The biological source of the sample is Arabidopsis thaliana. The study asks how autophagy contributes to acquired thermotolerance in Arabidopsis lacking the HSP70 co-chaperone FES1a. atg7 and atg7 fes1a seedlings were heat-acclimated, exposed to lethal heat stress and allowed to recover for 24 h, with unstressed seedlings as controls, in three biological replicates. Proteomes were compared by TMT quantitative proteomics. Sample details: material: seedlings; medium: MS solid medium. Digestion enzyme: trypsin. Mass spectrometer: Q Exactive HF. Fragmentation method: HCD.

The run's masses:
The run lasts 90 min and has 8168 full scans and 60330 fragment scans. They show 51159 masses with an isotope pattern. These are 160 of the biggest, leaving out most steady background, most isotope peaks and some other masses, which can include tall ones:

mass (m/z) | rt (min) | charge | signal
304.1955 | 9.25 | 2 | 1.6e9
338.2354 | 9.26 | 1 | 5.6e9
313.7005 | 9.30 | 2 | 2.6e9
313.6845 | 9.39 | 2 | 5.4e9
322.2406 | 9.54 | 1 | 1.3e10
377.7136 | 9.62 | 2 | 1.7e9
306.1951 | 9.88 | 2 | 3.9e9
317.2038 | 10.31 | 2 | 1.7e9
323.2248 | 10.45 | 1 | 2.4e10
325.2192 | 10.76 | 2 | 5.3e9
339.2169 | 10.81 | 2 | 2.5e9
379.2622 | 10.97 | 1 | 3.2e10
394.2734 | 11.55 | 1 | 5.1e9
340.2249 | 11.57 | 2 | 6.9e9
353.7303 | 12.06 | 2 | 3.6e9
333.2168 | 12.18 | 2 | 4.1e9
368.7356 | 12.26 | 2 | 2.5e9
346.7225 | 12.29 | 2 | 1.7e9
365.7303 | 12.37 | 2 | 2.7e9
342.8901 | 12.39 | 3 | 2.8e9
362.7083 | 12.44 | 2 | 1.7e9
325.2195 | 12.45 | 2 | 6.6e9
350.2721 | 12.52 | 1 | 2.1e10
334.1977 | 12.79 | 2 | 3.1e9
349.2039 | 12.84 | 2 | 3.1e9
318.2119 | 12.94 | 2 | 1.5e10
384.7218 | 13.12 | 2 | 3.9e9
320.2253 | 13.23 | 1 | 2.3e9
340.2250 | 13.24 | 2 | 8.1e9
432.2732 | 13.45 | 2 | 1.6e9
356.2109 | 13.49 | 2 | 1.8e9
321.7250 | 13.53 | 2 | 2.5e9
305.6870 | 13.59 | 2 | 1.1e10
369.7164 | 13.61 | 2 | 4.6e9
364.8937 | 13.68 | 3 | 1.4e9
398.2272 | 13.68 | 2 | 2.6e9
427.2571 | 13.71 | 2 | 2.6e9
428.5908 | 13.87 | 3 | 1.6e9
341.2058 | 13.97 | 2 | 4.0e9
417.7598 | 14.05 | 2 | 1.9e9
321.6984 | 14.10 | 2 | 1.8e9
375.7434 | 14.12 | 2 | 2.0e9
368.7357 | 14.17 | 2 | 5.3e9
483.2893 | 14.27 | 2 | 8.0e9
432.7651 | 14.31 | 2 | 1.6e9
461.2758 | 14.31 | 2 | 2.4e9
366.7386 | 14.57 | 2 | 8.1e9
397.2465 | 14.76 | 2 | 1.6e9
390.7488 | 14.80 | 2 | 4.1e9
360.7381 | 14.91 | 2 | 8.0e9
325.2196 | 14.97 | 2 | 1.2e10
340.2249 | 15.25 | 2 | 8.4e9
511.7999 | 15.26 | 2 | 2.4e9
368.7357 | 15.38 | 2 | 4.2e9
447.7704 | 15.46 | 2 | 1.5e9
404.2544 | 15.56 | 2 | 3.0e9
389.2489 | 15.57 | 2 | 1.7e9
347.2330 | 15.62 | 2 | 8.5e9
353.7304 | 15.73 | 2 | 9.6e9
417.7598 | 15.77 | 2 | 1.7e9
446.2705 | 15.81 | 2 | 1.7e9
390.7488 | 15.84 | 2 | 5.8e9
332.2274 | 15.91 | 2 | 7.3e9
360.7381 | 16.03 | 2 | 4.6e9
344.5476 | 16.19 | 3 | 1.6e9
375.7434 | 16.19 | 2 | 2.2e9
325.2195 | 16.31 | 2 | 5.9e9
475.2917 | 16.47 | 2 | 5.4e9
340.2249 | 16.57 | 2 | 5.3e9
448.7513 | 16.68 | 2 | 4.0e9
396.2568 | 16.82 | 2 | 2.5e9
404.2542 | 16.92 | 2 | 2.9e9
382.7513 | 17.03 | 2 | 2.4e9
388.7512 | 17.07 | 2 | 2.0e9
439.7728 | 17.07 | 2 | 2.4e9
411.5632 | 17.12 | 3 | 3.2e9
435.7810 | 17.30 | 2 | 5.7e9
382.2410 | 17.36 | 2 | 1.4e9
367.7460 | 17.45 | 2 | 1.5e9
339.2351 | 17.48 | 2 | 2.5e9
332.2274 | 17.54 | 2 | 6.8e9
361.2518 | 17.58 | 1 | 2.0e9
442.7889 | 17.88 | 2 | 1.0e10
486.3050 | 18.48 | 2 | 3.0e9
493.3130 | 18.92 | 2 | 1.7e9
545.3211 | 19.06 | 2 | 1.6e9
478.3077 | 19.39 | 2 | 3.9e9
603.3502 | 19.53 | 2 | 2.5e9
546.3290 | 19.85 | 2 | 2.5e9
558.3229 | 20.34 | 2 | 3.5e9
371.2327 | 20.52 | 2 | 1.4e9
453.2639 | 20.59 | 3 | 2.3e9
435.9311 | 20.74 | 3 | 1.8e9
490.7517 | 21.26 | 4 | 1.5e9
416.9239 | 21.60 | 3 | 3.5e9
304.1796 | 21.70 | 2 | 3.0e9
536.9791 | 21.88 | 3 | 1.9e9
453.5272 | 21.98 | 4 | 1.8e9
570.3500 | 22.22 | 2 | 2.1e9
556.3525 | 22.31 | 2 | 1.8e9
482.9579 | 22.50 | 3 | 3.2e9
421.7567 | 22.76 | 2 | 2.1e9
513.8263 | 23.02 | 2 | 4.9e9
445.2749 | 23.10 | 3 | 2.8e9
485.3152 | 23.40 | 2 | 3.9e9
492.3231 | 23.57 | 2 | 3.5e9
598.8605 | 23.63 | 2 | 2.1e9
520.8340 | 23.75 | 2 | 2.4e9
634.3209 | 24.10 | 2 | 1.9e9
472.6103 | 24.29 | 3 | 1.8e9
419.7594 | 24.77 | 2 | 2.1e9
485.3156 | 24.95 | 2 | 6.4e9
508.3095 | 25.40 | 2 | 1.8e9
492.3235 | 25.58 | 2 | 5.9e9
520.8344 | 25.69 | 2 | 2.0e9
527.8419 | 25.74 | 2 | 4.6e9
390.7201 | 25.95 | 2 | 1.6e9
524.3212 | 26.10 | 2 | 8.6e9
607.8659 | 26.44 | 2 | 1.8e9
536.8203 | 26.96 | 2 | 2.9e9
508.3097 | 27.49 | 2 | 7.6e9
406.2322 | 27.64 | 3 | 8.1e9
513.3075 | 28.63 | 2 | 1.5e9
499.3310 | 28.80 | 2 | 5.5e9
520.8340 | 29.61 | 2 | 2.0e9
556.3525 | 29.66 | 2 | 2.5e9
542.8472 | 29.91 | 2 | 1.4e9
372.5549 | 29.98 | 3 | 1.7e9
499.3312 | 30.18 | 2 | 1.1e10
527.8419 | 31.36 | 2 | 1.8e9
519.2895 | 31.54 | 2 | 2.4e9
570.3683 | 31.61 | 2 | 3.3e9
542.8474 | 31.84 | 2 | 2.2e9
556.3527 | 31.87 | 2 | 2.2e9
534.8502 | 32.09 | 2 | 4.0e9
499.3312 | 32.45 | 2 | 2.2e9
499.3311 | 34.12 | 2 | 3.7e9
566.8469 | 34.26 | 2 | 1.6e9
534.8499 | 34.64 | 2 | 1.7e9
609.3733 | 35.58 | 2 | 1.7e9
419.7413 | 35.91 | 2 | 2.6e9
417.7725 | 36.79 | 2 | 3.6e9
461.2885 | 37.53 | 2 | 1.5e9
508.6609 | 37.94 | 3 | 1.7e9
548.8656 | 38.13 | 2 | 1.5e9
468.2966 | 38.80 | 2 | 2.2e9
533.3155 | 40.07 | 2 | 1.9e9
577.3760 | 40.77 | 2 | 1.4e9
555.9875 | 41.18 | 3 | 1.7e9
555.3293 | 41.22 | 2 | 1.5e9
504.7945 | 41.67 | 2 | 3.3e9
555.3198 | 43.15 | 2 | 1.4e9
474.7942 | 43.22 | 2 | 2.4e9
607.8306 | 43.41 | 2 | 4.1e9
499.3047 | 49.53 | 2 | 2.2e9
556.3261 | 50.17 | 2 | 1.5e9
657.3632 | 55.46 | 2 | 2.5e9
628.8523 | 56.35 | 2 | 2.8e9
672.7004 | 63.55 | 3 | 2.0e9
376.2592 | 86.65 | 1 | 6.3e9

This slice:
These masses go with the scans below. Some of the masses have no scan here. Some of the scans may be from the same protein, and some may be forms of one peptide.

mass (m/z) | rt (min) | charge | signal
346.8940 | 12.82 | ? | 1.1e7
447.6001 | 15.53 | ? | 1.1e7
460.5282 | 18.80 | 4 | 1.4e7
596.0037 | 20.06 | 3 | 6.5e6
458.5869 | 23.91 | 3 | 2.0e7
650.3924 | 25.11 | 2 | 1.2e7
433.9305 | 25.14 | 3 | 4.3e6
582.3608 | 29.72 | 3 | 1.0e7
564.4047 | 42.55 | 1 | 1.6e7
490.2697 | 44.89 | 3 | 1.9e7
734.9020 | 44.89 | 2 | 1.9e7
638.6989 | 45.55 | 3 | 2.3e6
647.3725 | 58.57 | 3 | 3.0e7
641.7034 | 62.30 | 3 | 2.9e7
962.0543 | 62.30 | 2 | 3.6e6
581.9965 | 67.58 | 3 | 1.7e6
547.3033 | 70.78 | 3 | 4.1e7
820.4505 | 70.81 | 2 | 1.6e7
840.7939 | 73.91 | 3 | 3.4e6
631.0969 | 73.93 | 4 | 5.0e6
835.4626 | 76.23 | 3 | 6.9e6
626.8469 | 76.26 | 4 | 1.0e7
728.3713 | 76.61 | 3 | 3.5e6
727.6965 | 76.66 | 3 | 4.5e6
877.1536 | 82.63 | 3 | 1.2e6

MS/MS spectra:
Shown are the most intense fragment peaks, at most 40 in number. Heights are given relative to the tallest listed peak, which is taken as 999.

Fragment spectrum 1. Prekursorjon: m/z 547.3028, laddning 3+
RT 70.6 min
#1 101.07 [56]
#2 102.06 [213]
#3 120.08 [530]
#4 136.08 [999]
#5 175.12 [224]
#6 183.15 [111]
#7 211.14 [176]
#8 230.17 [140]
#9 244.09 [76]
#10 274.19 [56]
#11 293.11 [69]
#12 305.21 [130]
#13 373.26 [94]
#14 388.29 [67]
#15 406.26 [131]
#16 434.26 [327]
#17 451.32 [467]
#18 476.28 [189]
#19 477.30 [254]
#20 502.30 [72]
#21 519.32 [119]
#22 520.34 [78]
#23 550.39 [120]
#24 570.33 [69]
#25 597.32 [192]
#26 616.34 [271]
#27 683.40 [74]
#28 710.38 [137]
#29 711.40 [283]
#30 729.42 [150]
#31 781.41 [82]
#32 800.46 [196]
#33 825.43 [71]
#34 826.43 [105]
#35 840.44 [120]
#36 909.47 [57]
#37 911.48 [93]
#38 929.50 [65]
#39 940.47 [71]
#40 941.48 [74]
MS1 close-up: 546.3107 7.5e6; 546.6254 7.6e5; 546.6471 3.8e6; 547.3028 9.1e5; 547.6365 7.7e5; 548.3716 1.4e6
Matched peaks: immonium E at 102.06 | immonium Y at 136.08 | y1 at 175.12 | NE internal at 244.09 | y2 at 274.19 | YE internal at 293.11 | intact tag at 305.21 | y3 at 373.26 | b1 at 406.26 | b2 at 477.30 | y4 at 502.30 | a3 at 520.34 | y5 at 616.34 | a4 at 683.40 | b4 at 711.40 | y6 at 729.42 | y7 at 800.46 | b5 at 840.44 | b6 at 911.48 | y8 at 929.50
Call: (tmtpro)-TAAYEALNEVVR, 0.99
Source protein: Importin subunit beta-1 (KPNB1, Q9FJD4)

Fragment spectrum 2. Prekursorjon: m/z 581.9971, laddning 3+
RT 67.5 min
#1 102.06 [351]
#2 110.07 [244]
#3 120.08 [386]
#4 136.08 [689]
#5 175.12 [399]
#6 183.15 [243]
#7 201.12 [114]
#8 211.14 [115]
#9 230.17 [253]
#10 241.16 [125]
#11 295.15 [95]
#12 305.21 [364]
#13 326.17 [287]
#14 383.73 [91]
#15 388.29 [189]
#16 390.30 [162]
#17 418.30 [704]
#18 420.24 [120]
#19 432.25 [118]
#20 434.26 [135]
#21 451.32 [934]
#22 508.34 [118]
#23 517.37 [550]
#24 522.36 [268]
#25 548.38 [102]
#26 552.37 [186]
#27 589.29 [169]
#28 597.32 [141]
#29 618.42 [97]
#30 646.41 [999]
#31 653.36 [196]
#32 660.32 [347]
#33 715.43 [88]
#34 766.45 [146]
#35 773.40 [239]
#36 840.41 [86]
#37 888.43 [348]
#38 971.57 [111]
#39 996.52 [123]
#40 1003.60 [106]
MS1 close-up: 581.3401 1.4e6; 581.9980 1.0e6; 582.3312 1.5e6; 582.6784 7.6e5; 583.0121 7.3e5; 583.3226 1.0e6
Matched peaks: immonium E at 102.06 | immonium H at 110.07 | immonium Y at 136.08 | y1 at 175.12 | PL-CO internal at 183.15 | PL internal at 211.14 | y2-NH3 at 295.15 | intact tag at 305.21 | VEP internal at 326.17 | a1 at 390.30 | b1 at 418.30 | b2 at 517.37 | y4 at 589.29 | a3 at 618.42 | b3 at 646.41 | y5 at 660.32 | y6 at 773.40 | y7 at 888.43 | b6 at 971.57
Call: (tmtpro)-LVEPLDIANYHR, 0.99
Source protein: Protein EDS1 (EDS1, Q9SU72)

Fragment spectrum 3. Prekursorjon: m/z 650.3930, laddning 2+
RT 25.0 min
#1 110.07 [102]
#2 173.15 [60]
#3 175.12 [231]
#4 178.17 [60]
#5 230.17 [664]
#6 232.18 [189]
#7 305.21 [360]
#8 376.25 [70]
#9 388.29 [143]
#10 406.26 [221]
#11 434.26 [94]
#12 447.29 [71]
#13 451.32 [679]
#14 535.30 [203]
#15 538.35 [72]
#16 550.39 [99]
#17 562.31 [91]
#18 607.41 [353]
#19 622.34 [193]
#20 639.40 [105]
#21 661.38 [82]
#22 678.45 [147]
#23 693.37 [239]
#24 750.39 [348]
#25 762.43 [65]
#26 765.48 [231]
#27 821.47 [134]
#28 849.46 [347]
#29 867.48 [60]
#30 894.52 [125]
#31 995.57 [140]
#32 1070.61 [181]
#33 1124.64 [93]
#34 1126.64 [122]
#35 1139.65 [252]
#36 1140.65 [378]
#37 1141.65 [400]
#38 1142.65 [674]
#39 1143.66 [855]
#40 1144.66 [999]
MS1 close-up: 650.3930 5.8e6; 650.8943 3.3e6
Matched peaks: intact tag at 305.21 | b1 at 406.26 | y1 at 451.32 | b2 at 535.30 | y2 at 550.39 | y3 at 607.41 | b3 at 622.34 | y4 at 678.45 | b4 at 693.37 | b5 at 750.39 | y5 at 765.48 | a6 at 821.47 | b6 at 849.46 | y6 at 894.52
Call: (tmtpro)-TESAGVK(tmtpro), 0.95
Source protein: Thioredoxin domain-containing protein (AXX17_At1g22400, A0A178WFY6)

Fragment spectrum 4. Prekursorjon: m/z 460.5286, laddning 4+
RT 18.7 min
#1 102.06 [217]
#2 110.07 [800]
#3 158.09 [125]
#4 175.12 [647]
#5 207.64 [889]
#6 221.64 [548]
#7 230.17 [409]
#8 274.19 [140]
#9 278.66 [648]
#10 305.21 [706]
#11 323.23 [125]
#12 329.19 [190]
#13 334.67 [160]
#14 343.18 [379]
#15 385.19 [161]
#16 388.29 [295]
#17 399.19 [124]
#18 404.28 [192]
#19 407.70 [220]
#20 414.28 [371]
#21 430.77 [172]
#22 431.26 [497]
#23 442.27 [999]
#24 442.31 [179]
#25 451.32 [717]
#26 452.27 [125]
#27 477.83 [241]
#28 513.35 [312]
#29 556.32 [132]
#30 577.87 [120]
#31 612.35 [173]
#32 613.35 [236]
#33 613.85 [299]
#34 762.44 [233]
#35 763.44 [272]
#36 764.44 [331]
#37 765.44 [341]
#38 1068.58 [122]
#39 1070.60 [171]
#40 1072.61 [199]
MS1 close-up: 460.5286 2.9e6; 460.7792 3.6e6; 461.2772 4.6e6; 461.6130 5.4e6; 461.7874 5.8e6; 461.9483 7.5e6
Matched peaks: immonium E at 102.06 | immonium H at 110.07 | b1^2 at 221.64 | b2^2 at 278.66 | intact tag at 305.21 | b3-NH3^2 at 334.67 | b3^2 at 343.18 | b4-NH3^2 at 399.19 | b4^2 at 407.70 | a1 at 414.28 | b1 at 442.27 | y2^2 at 442.31 | y1 at 451.32 | y3^2 at 477.83 | y4^2 at 513.35 | b2 at 556.32 | y5^2 at 577.87
Call: (tmtpro)-HNEEAAK(tmtpro)K(tmtpro), 0.99
Source protein: Cyclin-dependent kinase C-2 (CDKC-2, Q8W4P1)

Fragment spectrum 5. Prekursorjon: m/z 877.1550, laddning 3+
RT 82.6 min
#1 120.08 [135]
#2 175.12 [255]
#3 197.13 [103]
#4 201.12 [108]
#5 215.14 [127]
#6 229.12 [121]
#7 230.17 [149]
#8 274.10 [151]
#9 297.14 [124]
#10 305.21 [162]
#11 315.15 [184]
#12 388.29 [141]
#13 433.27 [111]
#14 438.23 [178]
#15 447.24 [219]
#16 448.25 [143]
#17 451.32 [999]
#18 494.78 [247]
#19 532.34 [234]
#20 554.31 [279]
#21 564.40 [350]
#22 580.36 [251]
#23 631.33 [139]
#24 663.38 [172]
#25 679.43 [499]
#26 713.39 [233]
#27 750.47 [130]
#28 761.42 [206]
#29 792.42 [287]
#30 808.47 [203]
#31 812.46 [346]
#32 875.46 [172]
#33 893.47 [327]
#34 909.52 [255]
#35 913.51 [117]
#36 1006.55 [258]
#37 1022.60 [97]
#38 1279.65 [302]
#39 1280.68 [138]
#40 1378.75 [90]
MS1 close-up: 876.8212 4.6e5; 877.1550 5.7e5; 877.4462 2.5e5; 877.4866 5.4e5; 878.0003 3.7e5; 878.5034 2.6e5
Matched peaks: TL-H2O internal at 197.13 | VE-CO internal at 201.12 | TL internal at 215.14 | VE internal at 229.12 | TGD internal at 274.10 | intact tag at 305.21 | b1 at 433.27 | y1 at 451.32 | b2 at 532.34 | y2 at 564.40 | b3 at 663.38 | y3 at 679.43 | y11^2 at 761.42 | b4 at 792.42 | y4 at 808.47 | b5-H2O at 875.46 | b5 at 893.47 | y5 at 909.52 | b6 at 1006.55 | y6 at 1022.60 | b9 at 1279.65
Call: (tmtpro)-QVMETLTGDVVELTEDIK(tmtpro) as its M+1 isotope, 0.99
Source protein: UPF0496 protein At3g28290 (At3g28290, P0DI78)

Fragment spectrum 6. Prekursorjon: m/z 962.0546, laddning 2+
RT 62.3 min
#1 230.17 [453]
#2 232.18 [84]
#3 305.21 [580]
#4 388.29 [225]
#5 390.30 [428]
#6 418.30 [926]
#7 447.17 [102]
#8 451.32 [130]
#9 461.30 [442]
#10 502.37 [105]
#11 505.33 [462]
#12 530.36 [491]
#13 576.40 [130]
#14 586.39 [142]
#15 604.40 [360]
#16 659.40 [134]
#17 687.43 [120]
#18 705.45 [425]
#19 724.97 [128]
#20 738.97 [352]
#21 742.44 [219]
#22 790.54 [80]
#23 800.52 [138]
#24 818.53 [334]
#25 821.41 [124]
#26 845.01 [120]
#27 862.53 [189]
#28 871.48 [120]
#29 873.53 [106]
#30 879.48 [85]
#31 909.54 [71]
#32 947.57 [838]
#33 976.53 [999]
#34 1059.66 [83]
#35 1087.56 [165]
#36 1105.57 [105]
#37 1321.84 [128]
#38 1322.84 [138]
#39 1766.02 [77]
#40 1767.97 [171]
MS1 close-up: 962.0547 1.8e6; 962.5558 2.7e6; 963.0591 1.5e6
Matched peaks: intact tag at 305.21 | a1 at 390.30 | b1 at 418.30 | y4 at 447.17 | PK(tmtpro)-CO internal at 502.37 | b2 at 505.33 | PK(tmtpro) internal at 530.36 | a3 at 576.40 | b3-H2O at 586.39 | b3 at 604.40 | EPK(tmtpro) internal at 659.40 | b4-H2O at 687.43 | b4 at 705.45 | b8^2 at 738.97 | PK(tmtpro)PD internal at 742.44 | b5-H2O at 800.52 | b5 at 818.53 | b10^2 at 845.01 | PK(tmtpro)PDE internal at 871.48 | b6 at 947.57 | y6 at 976.53 | y7-H2O at 1087.56 | y7 at 1105.57
Call: (tmtpro)-ISVTLEPK(tmtpro)PDES, 0.99
Source protein: Protease Do-like 1, chloroplastic (DEGP1, O22609)

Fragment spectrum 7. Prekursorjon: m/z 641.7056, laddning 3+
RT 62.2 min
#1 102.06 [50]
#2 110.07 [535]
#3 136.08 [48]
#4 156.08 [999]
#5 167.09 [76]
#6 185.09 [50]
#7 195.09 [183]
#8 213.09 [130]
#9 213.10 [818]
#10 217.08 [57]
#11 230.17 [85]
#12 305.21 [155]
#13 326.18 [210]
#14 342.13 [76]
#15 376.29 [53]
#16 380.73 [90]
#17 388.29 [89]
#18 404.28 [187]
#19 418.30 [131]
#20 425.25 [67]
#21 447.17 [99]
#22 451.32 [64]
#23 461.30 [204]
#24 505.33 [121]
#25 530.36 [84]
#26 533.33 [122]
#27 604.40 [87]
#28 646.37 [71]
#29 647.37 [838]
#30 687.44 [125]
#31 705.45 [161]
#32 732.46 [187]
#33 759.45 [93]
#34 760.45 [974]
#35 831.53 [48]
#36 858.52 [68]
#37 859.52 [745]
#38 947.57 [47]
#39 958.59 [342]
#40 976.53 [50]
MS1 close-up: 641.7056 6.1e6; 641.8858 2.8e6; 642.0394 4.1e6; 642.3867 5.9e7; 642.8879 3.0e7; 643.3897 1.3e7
The same neutral mass as scan 6, at another charge and at about the same time. The peaks in common include scan 6's b1, b2, b3, b4, b6, y4 and y6.
Matched peaks: immonium E at 102.06 | y2-H2O at 217.08 | intact tag at 305.21 | b1 at 418.30 | y4 at 447.17 | b2 at 505.33 | b3 at 604.40 | b4-H2O at 687.44 | b4 at 705.45 | b6 at 947.57 | y6 at 976.53
Call: (tmtpro)-ISVTLEPK(tmtpro)PDES, 0.90
Source protein: Protease Do-like 1, chloroplastic (DEGP1, O22609)

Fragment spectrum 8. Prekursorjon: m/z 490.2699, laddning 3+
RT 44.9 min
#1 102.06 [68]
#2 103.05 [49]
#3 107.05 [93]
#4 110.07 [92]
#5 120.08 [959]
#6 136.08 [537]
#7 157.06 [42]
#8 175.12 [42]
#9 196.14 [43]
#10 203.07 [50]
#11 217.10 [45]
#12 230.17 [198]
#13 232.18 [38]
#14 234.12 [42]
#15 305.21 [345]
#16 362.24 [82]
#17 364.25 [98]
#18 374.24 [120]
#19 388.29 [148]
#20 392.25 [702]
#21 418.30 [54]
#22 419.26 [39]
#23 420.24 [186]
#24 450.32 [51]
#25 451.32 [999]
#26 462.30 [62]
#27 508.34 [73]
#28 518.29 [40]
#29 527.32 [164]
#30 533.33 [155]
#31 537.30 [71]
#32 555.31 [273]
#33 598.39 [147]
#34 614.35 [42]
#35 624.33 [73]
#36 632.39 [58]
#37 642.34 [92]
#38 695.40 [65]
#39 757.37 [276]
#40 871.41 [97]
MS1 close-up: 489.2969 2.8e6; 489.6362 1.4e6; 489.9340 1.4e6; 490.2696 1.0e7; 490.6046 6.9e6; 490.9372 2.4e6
Matched peaks: immonium F at 120.08 | immonium Y at 136.08 | SD internal at 203.07 | intact tag at 305.21 | a1 at 364.25 | b1 at 392.25 | y1 at 451.32 | a2 at 527.32 | b2-H2O at 537.30 | b2 at 555.31 | y2 at 598.39 | a3 at 614.35 | b3-H2O at 624.33 | b3 at 642.34 | y3-NH3 at 695.40 | b4 at 757.37 | b5 at 871.41
Call: (tmtpro)-SYSDNFK(tmtpro), 0.99
Source protein: NADH dehydrogenase [ubiquinone] iron-sulfur protein 4, mitochondrial (FRO1, Q9FJW4)

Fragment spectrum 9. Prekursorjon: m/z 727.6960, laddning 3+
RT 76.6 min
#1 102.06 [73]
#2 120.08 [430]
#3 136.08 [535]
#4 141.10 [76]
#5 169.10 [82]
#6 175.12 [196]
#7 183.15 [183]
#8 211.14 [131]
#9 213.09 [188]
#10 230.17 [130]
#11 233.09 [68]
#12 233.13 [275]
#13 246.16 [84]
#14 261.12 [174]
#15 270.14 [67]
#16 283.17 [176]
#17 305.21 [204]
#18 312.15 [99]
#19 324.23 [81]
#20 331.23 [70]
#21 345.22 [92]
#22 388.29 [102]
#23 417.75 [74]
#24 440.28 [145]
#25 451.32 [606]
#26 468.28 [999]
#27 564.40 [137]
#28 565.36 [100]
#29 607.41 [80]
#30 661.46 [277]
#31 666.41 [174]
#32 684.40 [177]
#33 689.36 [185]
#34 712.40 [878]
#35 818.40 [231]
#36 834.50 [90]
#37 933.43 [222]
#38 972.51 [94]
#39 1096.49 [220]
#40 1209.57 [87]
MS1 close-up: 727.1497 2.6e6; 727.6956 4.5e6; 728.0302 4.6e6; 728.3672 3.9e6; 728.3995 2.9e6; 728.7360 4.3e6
Matched peaks: immonium E at 102.06 | immonium F at 120.08 | immonium Y at 136.08 | y1 at 175.12 | PY-CO internal at 233.13 | y2 at 246.16 | PY internal at 261.12 | intact tag at 305.21 | y3 at 345.22 | a1 at 440.28 | b1 at 468.28 | a3 at 684.40 | y6 at 689.36 | b3 at 712.40 | y7 at 818.40 | y8 at 933.43 | b5 at 972.51 | y9 at 1096.49 | y10 at 1209.57
Call: (tmtpro)-YPFPYLYDESQEVAR, 0.99
Source protein: Thioredoxin domain-containing protein (AXX17_At1g22400, A0A178WFY6)

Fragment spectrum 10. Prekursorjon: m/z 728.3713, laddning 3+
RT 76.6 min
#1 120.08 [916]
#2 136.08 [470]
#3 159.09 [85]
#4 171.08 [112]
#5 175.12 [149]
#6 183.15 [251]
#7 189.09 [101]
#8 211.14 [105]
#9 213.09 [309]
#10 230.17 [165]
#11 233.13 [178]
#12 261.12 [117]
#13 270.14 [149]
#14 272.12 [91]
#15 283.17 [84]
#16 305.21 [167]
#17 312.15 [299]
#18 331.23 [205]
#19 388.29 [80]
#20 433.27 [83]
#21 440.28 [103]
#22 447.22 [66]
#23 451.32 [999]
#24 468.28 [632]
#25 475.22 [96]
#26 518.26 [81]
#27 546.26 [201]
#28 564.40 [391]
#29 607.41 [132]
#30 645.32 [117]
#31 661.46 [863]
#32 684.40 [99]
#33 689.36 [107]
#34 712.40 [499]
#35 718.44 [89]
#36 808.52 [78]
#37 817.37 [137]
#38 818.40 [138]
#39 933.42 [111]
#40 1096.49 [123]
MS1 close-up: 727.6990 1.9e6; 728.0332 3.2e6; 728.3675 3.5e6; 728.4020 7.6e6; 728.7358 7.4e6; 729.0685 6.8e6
Matched peaks: immonium F at 120.08 | immonium Y at 136.08 | y1 at 175.12 | intact tag at 305.21 | a1 at 440.28 | b1 at 468.28 | a3 at 684.40 | y6 at 689.36 | b3 at 712.40 | y7 at 818.40 | y8 at 933.42 | y9 at 1096.49
Call: (tmtpro)-YPFPYLYDESQEVAR as its M+2 isotope, 0.99
Source protein: Thioredoxin domain-containing protein (AXX17_At1g22400, A0A178WFY6)

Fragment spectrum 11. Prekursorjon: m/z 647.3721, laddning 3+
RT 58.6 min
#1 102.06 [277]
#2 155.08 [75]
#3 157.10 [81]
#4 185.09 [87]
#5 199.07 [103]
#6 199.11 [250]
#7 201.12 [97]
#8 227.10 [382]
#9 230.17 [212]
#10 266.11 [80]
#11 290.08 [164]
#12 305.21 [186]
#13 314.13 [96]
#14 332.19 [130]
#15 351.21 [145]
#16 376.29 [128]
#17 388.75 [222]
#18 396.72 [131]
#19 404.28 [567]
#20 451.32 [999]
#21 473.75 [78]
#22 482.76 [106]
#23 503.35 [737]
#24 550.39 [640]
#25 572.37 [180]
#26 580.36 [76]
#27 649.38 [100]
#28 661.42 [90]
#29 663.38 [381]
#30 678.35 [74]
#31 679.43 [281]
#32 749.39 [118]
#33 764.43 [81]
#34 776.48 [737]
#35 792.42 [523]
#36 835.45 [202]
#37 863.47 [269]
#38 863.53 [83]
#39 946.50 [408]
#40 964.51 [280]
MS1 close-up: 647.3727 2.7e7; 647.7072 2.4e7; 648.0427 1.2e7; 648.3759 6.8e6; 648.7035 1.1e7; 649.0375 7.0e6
Matched peaks: immonium E at 102.06 | SP-CO internal at 157.10 | SP internal at 185.09 | PE-CO internal at 199.11 | LS internal at 201.12 | PE internal at 227.10 | C(cam)E internal at 290.08 | intact tag at 305.21 | SPE internal at 314.13 | a1 at 376.29 | y4^2 at 388.75 | b1 at 404.28 | y1 at 451.32 | b2 at 503.35 | y2 at 550.39 | y3-H2O at 661.42 | b3 at 663.38 | y3 at 679.43 | a4 at 764.43 | y4 at 776.48 | b4 at 792.42 | b5 at 863.47 | b6-H2O at 946.50 | b6 at 964.51
Call: (tmtpro)-VVC(cam)EATLSPEVK(tmtpro), 0.99
Source protein: Importin subunit beta-1 (KPNB1, Q9FJD4)

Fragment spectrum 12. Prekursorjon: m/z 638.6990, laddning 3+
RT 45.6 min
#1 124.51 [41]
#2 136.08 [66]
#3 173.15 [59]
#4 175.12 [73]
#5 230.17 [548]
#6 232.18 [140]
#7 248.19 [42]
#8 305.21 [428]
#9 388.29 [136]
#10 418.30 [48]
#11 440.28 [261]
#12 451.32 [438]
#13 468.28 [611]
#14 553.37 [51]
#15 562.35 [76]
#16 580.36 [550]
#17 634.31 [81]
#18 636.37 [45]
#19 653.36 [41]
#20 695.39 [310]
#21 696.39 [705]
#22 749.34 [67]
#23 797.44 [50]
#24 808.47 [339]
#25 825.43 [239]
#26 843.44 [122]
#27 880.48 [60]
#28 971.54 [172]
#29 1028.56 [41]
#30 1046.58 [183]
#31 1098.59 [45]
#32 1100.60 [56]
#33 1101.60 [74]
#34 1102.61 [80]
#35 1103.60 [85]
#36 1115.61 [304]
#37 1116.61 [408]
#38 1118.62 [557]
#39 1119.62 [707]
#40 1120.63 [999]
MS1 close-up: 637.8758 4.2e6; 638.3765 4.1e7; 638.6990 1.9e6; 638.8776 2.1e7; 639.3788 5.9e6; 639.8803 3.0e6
Matched peaks: y1 at 175.12 | intact tag at 305.21 | y6 at 634.31 | y7 at 749.34
Call: (tmtpro)-K(tmtpro)SLLDDEAASTR, 0.65
Source protein: Nuclear pore complex protein NUP62 (NUP62, Q8L7F7), if the peptide is right

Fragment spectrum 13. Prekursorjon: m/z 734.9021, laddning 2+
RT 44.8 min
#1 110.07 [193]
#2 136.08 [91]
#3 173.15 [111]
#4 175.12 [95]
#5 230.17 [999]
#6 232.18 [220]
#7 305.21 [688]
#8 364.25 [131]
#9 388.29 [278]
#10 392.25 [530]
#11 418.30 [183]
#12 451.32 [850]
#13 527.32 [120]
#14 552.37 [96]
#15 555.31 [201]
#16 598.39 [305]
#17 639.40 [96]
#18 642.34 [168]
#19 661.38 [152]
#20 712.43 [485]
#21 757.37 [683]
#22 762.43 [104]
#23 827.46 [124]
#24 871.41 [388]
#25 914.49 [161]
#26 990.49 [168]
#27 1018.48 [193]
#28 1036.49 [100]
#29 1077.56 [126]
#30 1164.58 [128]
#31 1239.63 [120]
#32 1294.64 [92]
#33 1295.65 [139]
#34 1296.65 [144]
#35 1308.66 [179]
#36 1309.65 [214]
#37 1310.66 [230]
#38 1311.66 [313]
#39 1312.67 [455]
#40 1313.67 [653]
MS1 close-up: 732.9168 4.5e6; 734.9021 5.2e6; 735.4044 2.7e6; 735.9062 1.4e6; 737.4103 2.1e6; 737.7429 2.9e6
The same neutral mass as scan 8, in a different charge state and at about the same time. Shared peaks include scan 8's b1, b2, b3, b4, b5, y1 and y2.
Matched peaks: immonium Y at 136.08 | intact tag at 305.21 | a1 at 364.25 | b1 at 392.25 | y1 at 451.32 | a2 at 527.32 | b2 at 555.31 | y2 at 598.39 | b3 at 642.34 | y3 at 712.43 | b4 at 757.37 | y4 at 827.46 | b5 at 871.41 | y5 at 914.49 | a6 at 990.49 | b6 at 1018.48 | y6 at 1077.56
Call: (tmtpro)-SYSDNFK(tmtpro), 0.99
Source protein: NADH dehydrogenase [ubiquinone] iron-sulfur protein 4, mitochondrial (FRO1, Q9FJW4)

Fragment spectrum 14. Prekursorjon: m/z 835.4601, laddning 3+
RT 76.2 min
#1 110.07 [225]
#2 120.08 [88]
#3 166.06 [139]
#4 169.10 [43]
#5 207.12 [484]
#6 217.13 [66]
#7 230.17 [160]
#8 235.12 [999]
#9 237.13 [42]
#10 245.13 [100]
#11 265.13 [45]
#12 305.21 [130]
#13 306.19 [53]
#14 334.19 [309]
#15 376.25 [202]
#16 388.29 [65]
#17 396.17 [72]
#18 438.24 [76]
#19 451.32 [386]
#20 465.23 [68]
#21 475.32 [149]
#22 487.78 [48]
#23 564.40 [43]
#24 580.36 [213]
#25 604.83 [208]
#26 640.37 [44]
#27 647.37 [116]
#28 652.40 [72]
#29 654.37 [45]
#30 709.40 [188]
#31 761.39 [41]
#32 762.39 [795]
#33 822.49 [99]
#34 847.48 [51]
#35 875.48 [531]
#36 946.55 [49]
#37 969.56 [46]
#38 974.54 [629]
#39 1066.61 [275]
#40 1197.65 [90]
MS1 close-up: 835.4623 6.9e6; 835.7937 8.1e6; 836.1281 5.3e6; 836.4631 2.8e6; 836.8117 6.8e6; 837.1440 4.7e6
Matched peaks: immonium H at 110.07 | immonium F at 120.08 | PH-CO internal at 207.12 | PF-CO internal at 217.13 | PH internal at 235.12 | HV internal at 237.13 | PF internal at 245.13 | intact tag at 305.21 | VPH internal at 334.19 | b1 at 376.25 | y1 at 451.32 | PHVM internal at 465.23 | b2 at 475.32 | y2 at 580.36 | b9^2 at 604.83 | b4 at 647.37 | b10^2 at 654.37 | y3 at 709.40 | b5 at 762.39 | y4 at 822.49 | a6 at 847.48 | b6 at 875.48 | a7 at 946.55 | y5 at 969.56 | b7 at 974.54 | y6 at 1066.61 | y7 at 1197.65
Call: (tmtpro)-AVGDDIVPHVMPFIEEK(tmtpro), 0.99
Source protein: Importin subunit beta-1 (KPNB1, Q9FJD4)

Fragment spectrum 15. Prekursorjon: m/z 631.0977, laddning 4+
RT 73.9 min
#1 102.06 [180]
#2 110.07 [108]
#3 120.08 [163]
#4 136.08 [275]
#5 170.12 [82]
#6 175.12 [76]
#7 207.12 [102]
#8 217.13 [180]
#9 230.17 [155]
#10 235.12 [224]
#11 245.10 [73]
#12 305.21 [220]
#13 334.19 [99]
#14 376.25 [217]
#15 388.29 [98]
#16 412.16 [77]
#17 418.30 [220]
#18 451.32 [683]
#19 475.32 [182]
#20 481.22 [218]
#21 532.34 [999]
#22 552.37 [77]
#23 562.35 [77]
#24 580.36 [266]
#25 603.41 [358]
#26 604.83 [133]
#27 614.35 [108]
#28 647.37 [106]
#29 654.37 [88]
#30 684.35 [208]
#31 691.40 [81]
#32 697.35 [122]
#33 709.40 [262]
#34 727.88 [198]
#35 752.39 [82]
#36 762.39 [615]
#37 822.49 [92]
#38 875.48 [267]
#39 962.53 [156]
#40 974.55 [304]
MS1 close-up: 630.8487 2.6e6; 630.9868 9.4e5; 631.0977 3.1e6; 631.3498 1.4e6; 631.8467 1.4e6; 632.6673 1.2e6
Matched peaks: immonium E at 102.06 | immonium H at 110.07 | immonium F at 120.08 | PH-CO internal at 207.12 | PH internal at 235.12 | M(ox)P internal at 245.10 | intact tag at 305.21 | VPH internal at 334.19 | b1 at 376.25 | y1 at 451.32 | b2 at 475.32 | PHVM(ox) internal at 481.22 | b3 at 532.34 | y2-H2O at 562.35 | y2 at 580.36 | b9^2 at 604.83 | b4 at 647.37 | b10^2 at 654.37 | y3-H2O at 691.40 | y3 at 709.40 | b11^2 at 727.88 | b5 at 762.39 | y4 at 822.49 | b6 at 875.48 | b7 at 974.55
Call: (tmtpro)-AVGDDIVPHVM(ox)PFIEEK(tmtpro) as its M+1 isotope, 0.99
Source protein: Importin subunit beta-1 (KPNB1, Q9FJD4)

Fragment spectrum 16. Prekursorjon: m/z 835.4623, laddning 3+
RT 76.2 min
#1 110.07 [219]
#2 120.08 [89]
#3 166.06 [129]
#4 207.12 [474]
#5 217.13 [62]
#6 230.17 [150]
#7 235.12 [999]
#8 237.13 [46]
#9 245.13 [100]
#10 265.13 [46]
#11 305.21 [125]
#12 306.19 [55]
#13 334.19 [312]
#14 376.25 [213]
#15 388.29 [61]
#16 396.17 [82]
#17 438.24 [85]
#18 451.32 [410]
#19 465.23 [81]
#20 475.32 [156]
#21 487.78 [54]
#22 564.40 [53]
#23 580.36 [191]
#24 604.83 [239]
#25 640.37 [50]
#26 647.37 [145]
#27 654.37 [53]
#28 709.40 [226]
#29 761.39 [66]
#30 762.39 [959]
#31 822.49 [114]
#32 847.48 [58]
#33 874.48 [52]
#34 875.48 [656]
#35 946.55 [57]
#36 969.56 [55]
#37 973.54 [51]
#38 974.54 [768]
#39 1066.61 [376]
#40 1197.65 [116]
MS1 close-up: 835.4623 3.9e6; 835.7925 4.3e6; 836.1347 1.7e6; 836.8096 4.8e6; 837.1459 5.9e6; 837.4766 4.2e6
Same precursor as scan 14 and at about the same time. Shared peaks include scan 14's b10^2, y1, y2, y3, y4, y5, y6 and y7.
Matched peaks: immonium H at 110.07 | immonium F at 120.08 | PH-CO internal at 207.12 | PF-CO internal at 217.13 | PH internal at 235.12 | HV internal at 237.13 | PF internal at 245.13 | intact tag at 305.21 | VPH internal at 334.19 | b1 at 376.25 | y1 at 451.32 | PHVM internal at 465.23 | b2 at 475.32 | y2 at 580.36 | b9^2 at 604.83 | b4 at 647.37 | b10^2 at 654.37 | y3 at 709.40 | b5 at 762.39 | y4 at 822.49 | a6 at 847.48 | b6 at 875.48 | a7 at 946.55 | y5 at 969.56 | b7 at 974.54 | y6 at 1066.61 | y7 at 1197.65
Call: (tmtpro)-AVGDDIVPHVMPFIEEK(tmtpro), 0.99
Source protein: Importin subunit beta-1 (KPNB1, Q9FJD4)

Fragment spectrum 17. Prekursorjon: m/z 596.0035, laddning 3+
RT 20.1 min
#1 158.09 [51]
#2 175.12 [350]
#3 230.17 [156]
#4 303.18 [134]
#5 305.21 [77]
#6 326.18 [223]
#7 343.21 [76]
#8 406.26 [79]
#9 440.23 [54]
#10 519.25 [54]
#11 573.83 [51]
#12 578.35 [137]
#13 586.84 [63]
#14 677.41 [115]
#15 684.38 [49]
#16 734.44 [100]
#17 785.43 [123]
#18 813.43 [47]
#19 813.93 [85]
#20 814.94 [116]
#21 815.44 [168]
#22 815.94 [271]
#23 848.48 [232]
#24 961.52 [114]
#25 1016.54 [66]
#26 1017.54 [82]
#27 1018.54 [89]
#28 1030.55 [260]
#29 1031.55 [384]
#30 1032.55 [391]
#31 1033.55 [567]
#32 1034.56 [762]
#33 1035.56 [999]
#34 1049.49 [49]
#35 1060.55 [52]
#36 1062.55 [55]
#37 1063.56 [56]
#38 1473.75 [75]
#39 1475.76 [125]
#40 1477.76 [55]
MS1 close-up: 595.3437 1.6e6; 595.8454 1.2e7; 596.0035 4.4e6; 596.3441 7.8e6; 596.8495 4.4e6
Matched peaks: y1-NH3 at 158.09 | y1 at 175.12 | y2 at 303.18 | intact tag at 305.21 | y4 at 519.25 | y9 at 1049.49
Call: (tmtpro)-K(tmtpro)SSVQESEQR, 0.90
Source protein: Protein EDS1 (EDS1, Q9SU72)
Probably mixed in: (tmtpro)-TTAVGNPAR (2+), giving y3 at 343.21 | b3 at 578.35 | b4 at 677.41 | y7 at 684.38 | b5 at 734.44 | y8 at 785.43 | b6 at 848.48

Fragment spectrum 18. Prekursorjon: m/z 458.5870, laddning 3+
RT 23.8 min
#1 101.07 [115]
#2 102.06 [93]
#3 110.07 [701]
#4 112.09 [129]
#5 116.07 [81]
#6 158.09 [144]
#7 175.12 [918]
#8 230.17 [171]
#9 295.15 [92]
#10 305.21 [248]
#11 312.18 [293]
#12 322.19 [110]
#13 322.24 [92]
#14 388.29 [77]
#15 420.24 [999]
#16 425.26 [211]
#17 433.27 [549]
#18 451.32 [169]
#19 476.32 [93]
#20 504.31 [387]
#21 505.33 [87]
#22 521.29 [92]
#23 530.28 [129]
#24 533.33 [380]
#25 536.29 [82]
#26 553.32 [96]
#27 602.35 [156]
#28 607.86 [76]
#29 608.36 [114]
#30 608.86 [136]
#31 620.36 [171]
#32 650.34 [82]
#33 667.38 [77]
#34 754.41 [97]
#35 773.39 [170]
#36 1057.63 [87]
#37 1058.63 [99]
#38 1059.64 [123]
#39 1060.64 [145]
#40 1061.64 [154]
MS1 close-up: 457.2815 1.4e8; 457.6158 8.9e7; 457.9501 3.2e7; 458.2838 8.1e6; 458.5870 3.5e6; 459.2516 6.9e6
Matched peaks: immonium Q at 101.07 | immonium H at 110.07 | immonium R-NH3 at 112.09 | y1-NH3 at 158.09 | y1 at 175.12 | y2-NH3 at 295.15 | intact tag at 305.21 | y2 at 312.18 | b1 at 420.24 | y3 at 425.26 | a2 at 505.33 | b2 at 533.33 | y4-NH3 at 536.29 | y4 at 553.32 | b3-H2O at 602.35 | b3 at 620.36 | y5-NH3 at 650.34
Call: (tmtpro)-DLSSNQLHR, 0.99
Source protein: Importin subunit beta-1 (KPNB1, Q9FJD4)

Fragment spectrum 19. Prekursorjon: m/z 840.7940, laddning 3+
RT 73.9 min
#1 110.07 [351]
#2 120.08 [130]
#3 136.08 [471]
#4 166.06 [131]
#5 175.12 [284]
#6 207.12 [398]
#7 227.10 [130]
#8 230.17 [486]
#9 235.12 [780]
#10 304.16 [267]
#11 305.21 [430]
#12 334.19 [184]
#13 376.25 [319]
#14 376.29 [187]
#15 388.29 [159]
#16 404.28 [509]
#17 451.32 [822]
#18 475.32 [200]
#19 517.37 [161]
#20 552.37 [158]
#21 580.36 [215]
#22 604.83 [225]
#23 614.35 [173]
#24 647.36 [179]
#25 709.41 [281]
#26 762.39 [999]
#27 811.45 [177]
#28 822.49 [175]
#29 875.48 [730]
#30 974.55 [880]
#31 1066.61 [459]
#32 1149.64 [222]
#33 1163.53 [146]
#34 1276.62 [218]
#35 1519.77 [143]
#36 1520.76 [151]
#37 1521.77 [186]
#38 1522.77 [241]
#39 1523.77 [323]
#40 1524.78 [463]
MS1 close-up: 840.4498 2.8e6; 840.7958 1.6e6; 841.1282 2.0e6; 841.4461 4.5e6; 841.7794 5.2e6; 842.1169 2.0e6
Relative to scan 16, this peptide measures about 16.00 Da heavier. Recurring here: scan 16's b6, b7, b9^2, y1, y2, y3, y4 and y6.
Matched peaks: immonium H at 110.07 | immonium F at 120.08 | PH-CO internal at 207.12 | PH internal at 235.12 | intact tag at 305.21 | VPH internal at 334.19 | b1 at 376.25 | y1 at 451.32 | b2 at 475.32 | y2 at 580.36 | b9^2 at 604.83 | b4 at 647.36 | y3 at 709.41 | b5 at 762.39 | y4 at 822.49 | b6 at 875.48 | b7 at 974.55 | y6 at 1066.61 | y7-CH4SO at 1149.64
Call: (tmtpro)-AVGDDIVPHVM(ox)PFIEEK(tmtpro), 0.99
Source protein: Importin subunit beta-1 (KPNB1, Q9FJD4)

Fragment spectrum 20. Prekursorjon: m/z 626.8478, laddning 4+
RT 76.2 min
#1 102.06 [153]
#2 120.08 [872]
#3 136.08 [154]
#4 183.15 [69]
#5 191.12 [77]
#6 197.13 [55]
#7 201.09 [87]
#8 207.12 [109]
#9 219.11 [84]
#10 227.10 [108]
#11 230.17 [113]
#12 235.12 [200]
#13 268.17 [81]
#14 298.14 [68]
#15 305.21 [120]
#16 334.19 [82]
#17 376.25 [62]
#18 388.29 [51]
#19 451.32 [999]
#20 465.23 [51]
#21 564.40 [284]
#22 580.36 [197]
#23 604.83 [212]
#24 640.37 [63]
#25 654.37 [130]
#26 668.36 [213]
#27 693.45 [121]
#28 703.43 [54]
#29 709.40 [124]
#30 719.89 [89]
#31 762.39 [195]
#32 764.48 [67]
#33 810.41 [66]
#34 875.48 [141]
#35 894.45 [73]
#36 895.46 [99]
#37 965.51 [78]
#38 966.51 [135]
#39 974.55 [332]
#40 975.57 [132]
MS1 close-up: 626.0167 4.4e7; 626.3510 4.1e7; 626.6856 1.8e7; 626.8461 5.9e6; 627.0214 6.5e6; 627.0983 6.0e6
Same neutral mass as scan 16, at another charge and at about the same time. The peaks in common include scan 16's b5, b6, b7, b9^2, b10^2, y1, y2 and y3.
Matched peaks: immonium E at 102.06 | immonium F at 120.08 | VP internal at 197.13 | PH-CO internal at 207.12 | PH internal at 235.12 | intact tag at 305.21 | VPH internal at 334.19 | b1 at 376.25 | y1 at 451.32 | PHVM internal at 465.23 | y2 at 580.36 | b9^2 at 604.83 | b10^2 at 654.37 | y3 at 709.40 | b11^2 at 719.89 | b5 at 762.39 | b6 at 875.48 | b7 at 974.55
Call: (tmtpro)-AVGDDIVPHVMPFIEEK(tmtpro), 0.99
Source protein: Importin subunit beta-1 (KPNB1, Q9FJD4)

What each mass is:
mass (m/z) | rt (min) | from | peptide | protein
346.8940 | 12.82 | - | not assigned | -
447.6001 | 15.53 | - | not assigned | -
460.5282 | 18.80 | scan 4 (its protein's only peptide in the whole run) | (tmtpro)-HNEEAAK(tmtpro)K(tmtpro) | CDKC-2 (rests on one peptide)
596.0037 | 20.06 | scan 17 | (tmtpro)-K(tmtpro)SSVQESEQR | EDS1
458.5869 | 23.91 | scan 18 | (tmtpro)-DLSSNQLHR | KPNB1
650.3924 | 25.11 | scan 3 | (tmtpro)-TESAGVK(tmtpro) | Thioredoxin domain-containing protein (A0A178WFY6)
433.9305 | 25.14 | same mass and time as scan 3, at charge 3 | (tmtpro)-TESAGVK(tmtpro) | Thioredoxin domain-containing protein (A0A178WFY6)
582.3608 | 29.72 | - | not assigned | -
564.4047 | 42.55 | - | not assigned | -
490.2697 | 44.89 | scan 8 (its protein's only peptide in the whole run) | (tmtpro)-SYSDNFK(tmtpro) | FRO1 (rests on one peptide)
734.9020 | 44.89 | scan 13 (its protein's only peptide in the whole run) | (tmtpro)-SYSDNFK(tmtpro) | FRO1 (rests on one peptide)
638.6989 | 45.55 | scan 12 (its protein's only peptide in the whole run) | (tmtpro)-K(tmtpro)SLLDDEAASTR (uncertain) | NUP62, if the peptide is right (rests on one peptide)
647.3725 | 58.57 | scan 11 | (tmtpro)-VVC(cam)EATLSPEVK(tmtpro) | KPNB1
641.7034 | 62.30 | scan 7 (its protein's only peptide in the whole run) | (tmtpro)-ISVTLEPK(tmtpro)PDES | DEGP1 (rests on one peptide)
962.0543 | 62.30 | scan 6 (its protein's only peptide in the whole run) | (tmtpro)-ISVTLEPK(tmtpro)PDES | DEGP1 (rests on one peptide)
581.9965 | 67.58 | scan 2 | (tmtpro)-LVEPLDIANYHR | EDS1
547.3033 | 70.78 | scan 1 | (tmtpro)-TAAYEALNEVVR | KPNB1
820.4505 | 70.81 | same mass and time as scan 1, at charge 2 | (tmtpro)-TAAYEALNEVVR | KPNB1
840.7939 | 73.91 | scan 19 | (tmtpro)-AVGDDIVPHVM(ox)PFIEEK(tmtpro) | KPNB1
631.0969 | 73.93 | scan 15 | (tmtpro)-AVGDDIVPHVM(ox)PFIEEK(tmtpro) as its M+1 isotope | KPNB1
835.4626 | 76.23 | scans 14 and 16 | (tmtpro)-AVGDDIVPHVMPFIEEK(tmtpro) | KPNB1
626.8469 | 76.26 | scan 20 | (tmtpro)-AVGDDIVPHVMPFIEEK(tmtpro) | KPNB1
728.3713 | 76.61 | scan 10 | (tmtpro)-YPFPYLYDESQEVAR as its M+2 isotope | Thioredoxin domain-containing protein (A0A178WFY6)
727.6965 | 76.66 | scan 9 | (tmtpro)-YPFPYLYDESQEVAR | Thioredoxin domain-containing protein (A0A178WFY6)
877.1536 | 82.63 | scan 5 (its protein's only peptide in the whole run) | (tmtpro)-QVMETLTGDVVELTEDIK(tmtpro) as its M+1 isotope | At3g28290 (rests on one peptide)

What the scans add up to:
- Scans 1, 11, 14, 15, 16, 18, 19 and 20: 4 peptides of Importin subunit beta-1 (KPNB1, Q9FJD4). These scans cover residues 223-234, 359-375, 524-535 and 697-705 of its 870 residues.
- Scans 2 and 17: 2 peptides of Protein EDS1 (EDS1, Q9SU72). These scans cover residues 215-224 and 464-475 of its 623 residues.
- Scans 3, 9 and 10: 2 peptides of Thioredoxin domain-containing protein (AXX17_At1g22400, A0A178WFY6). These scans cover residues 63-69 and 160-174 of its 271 residues.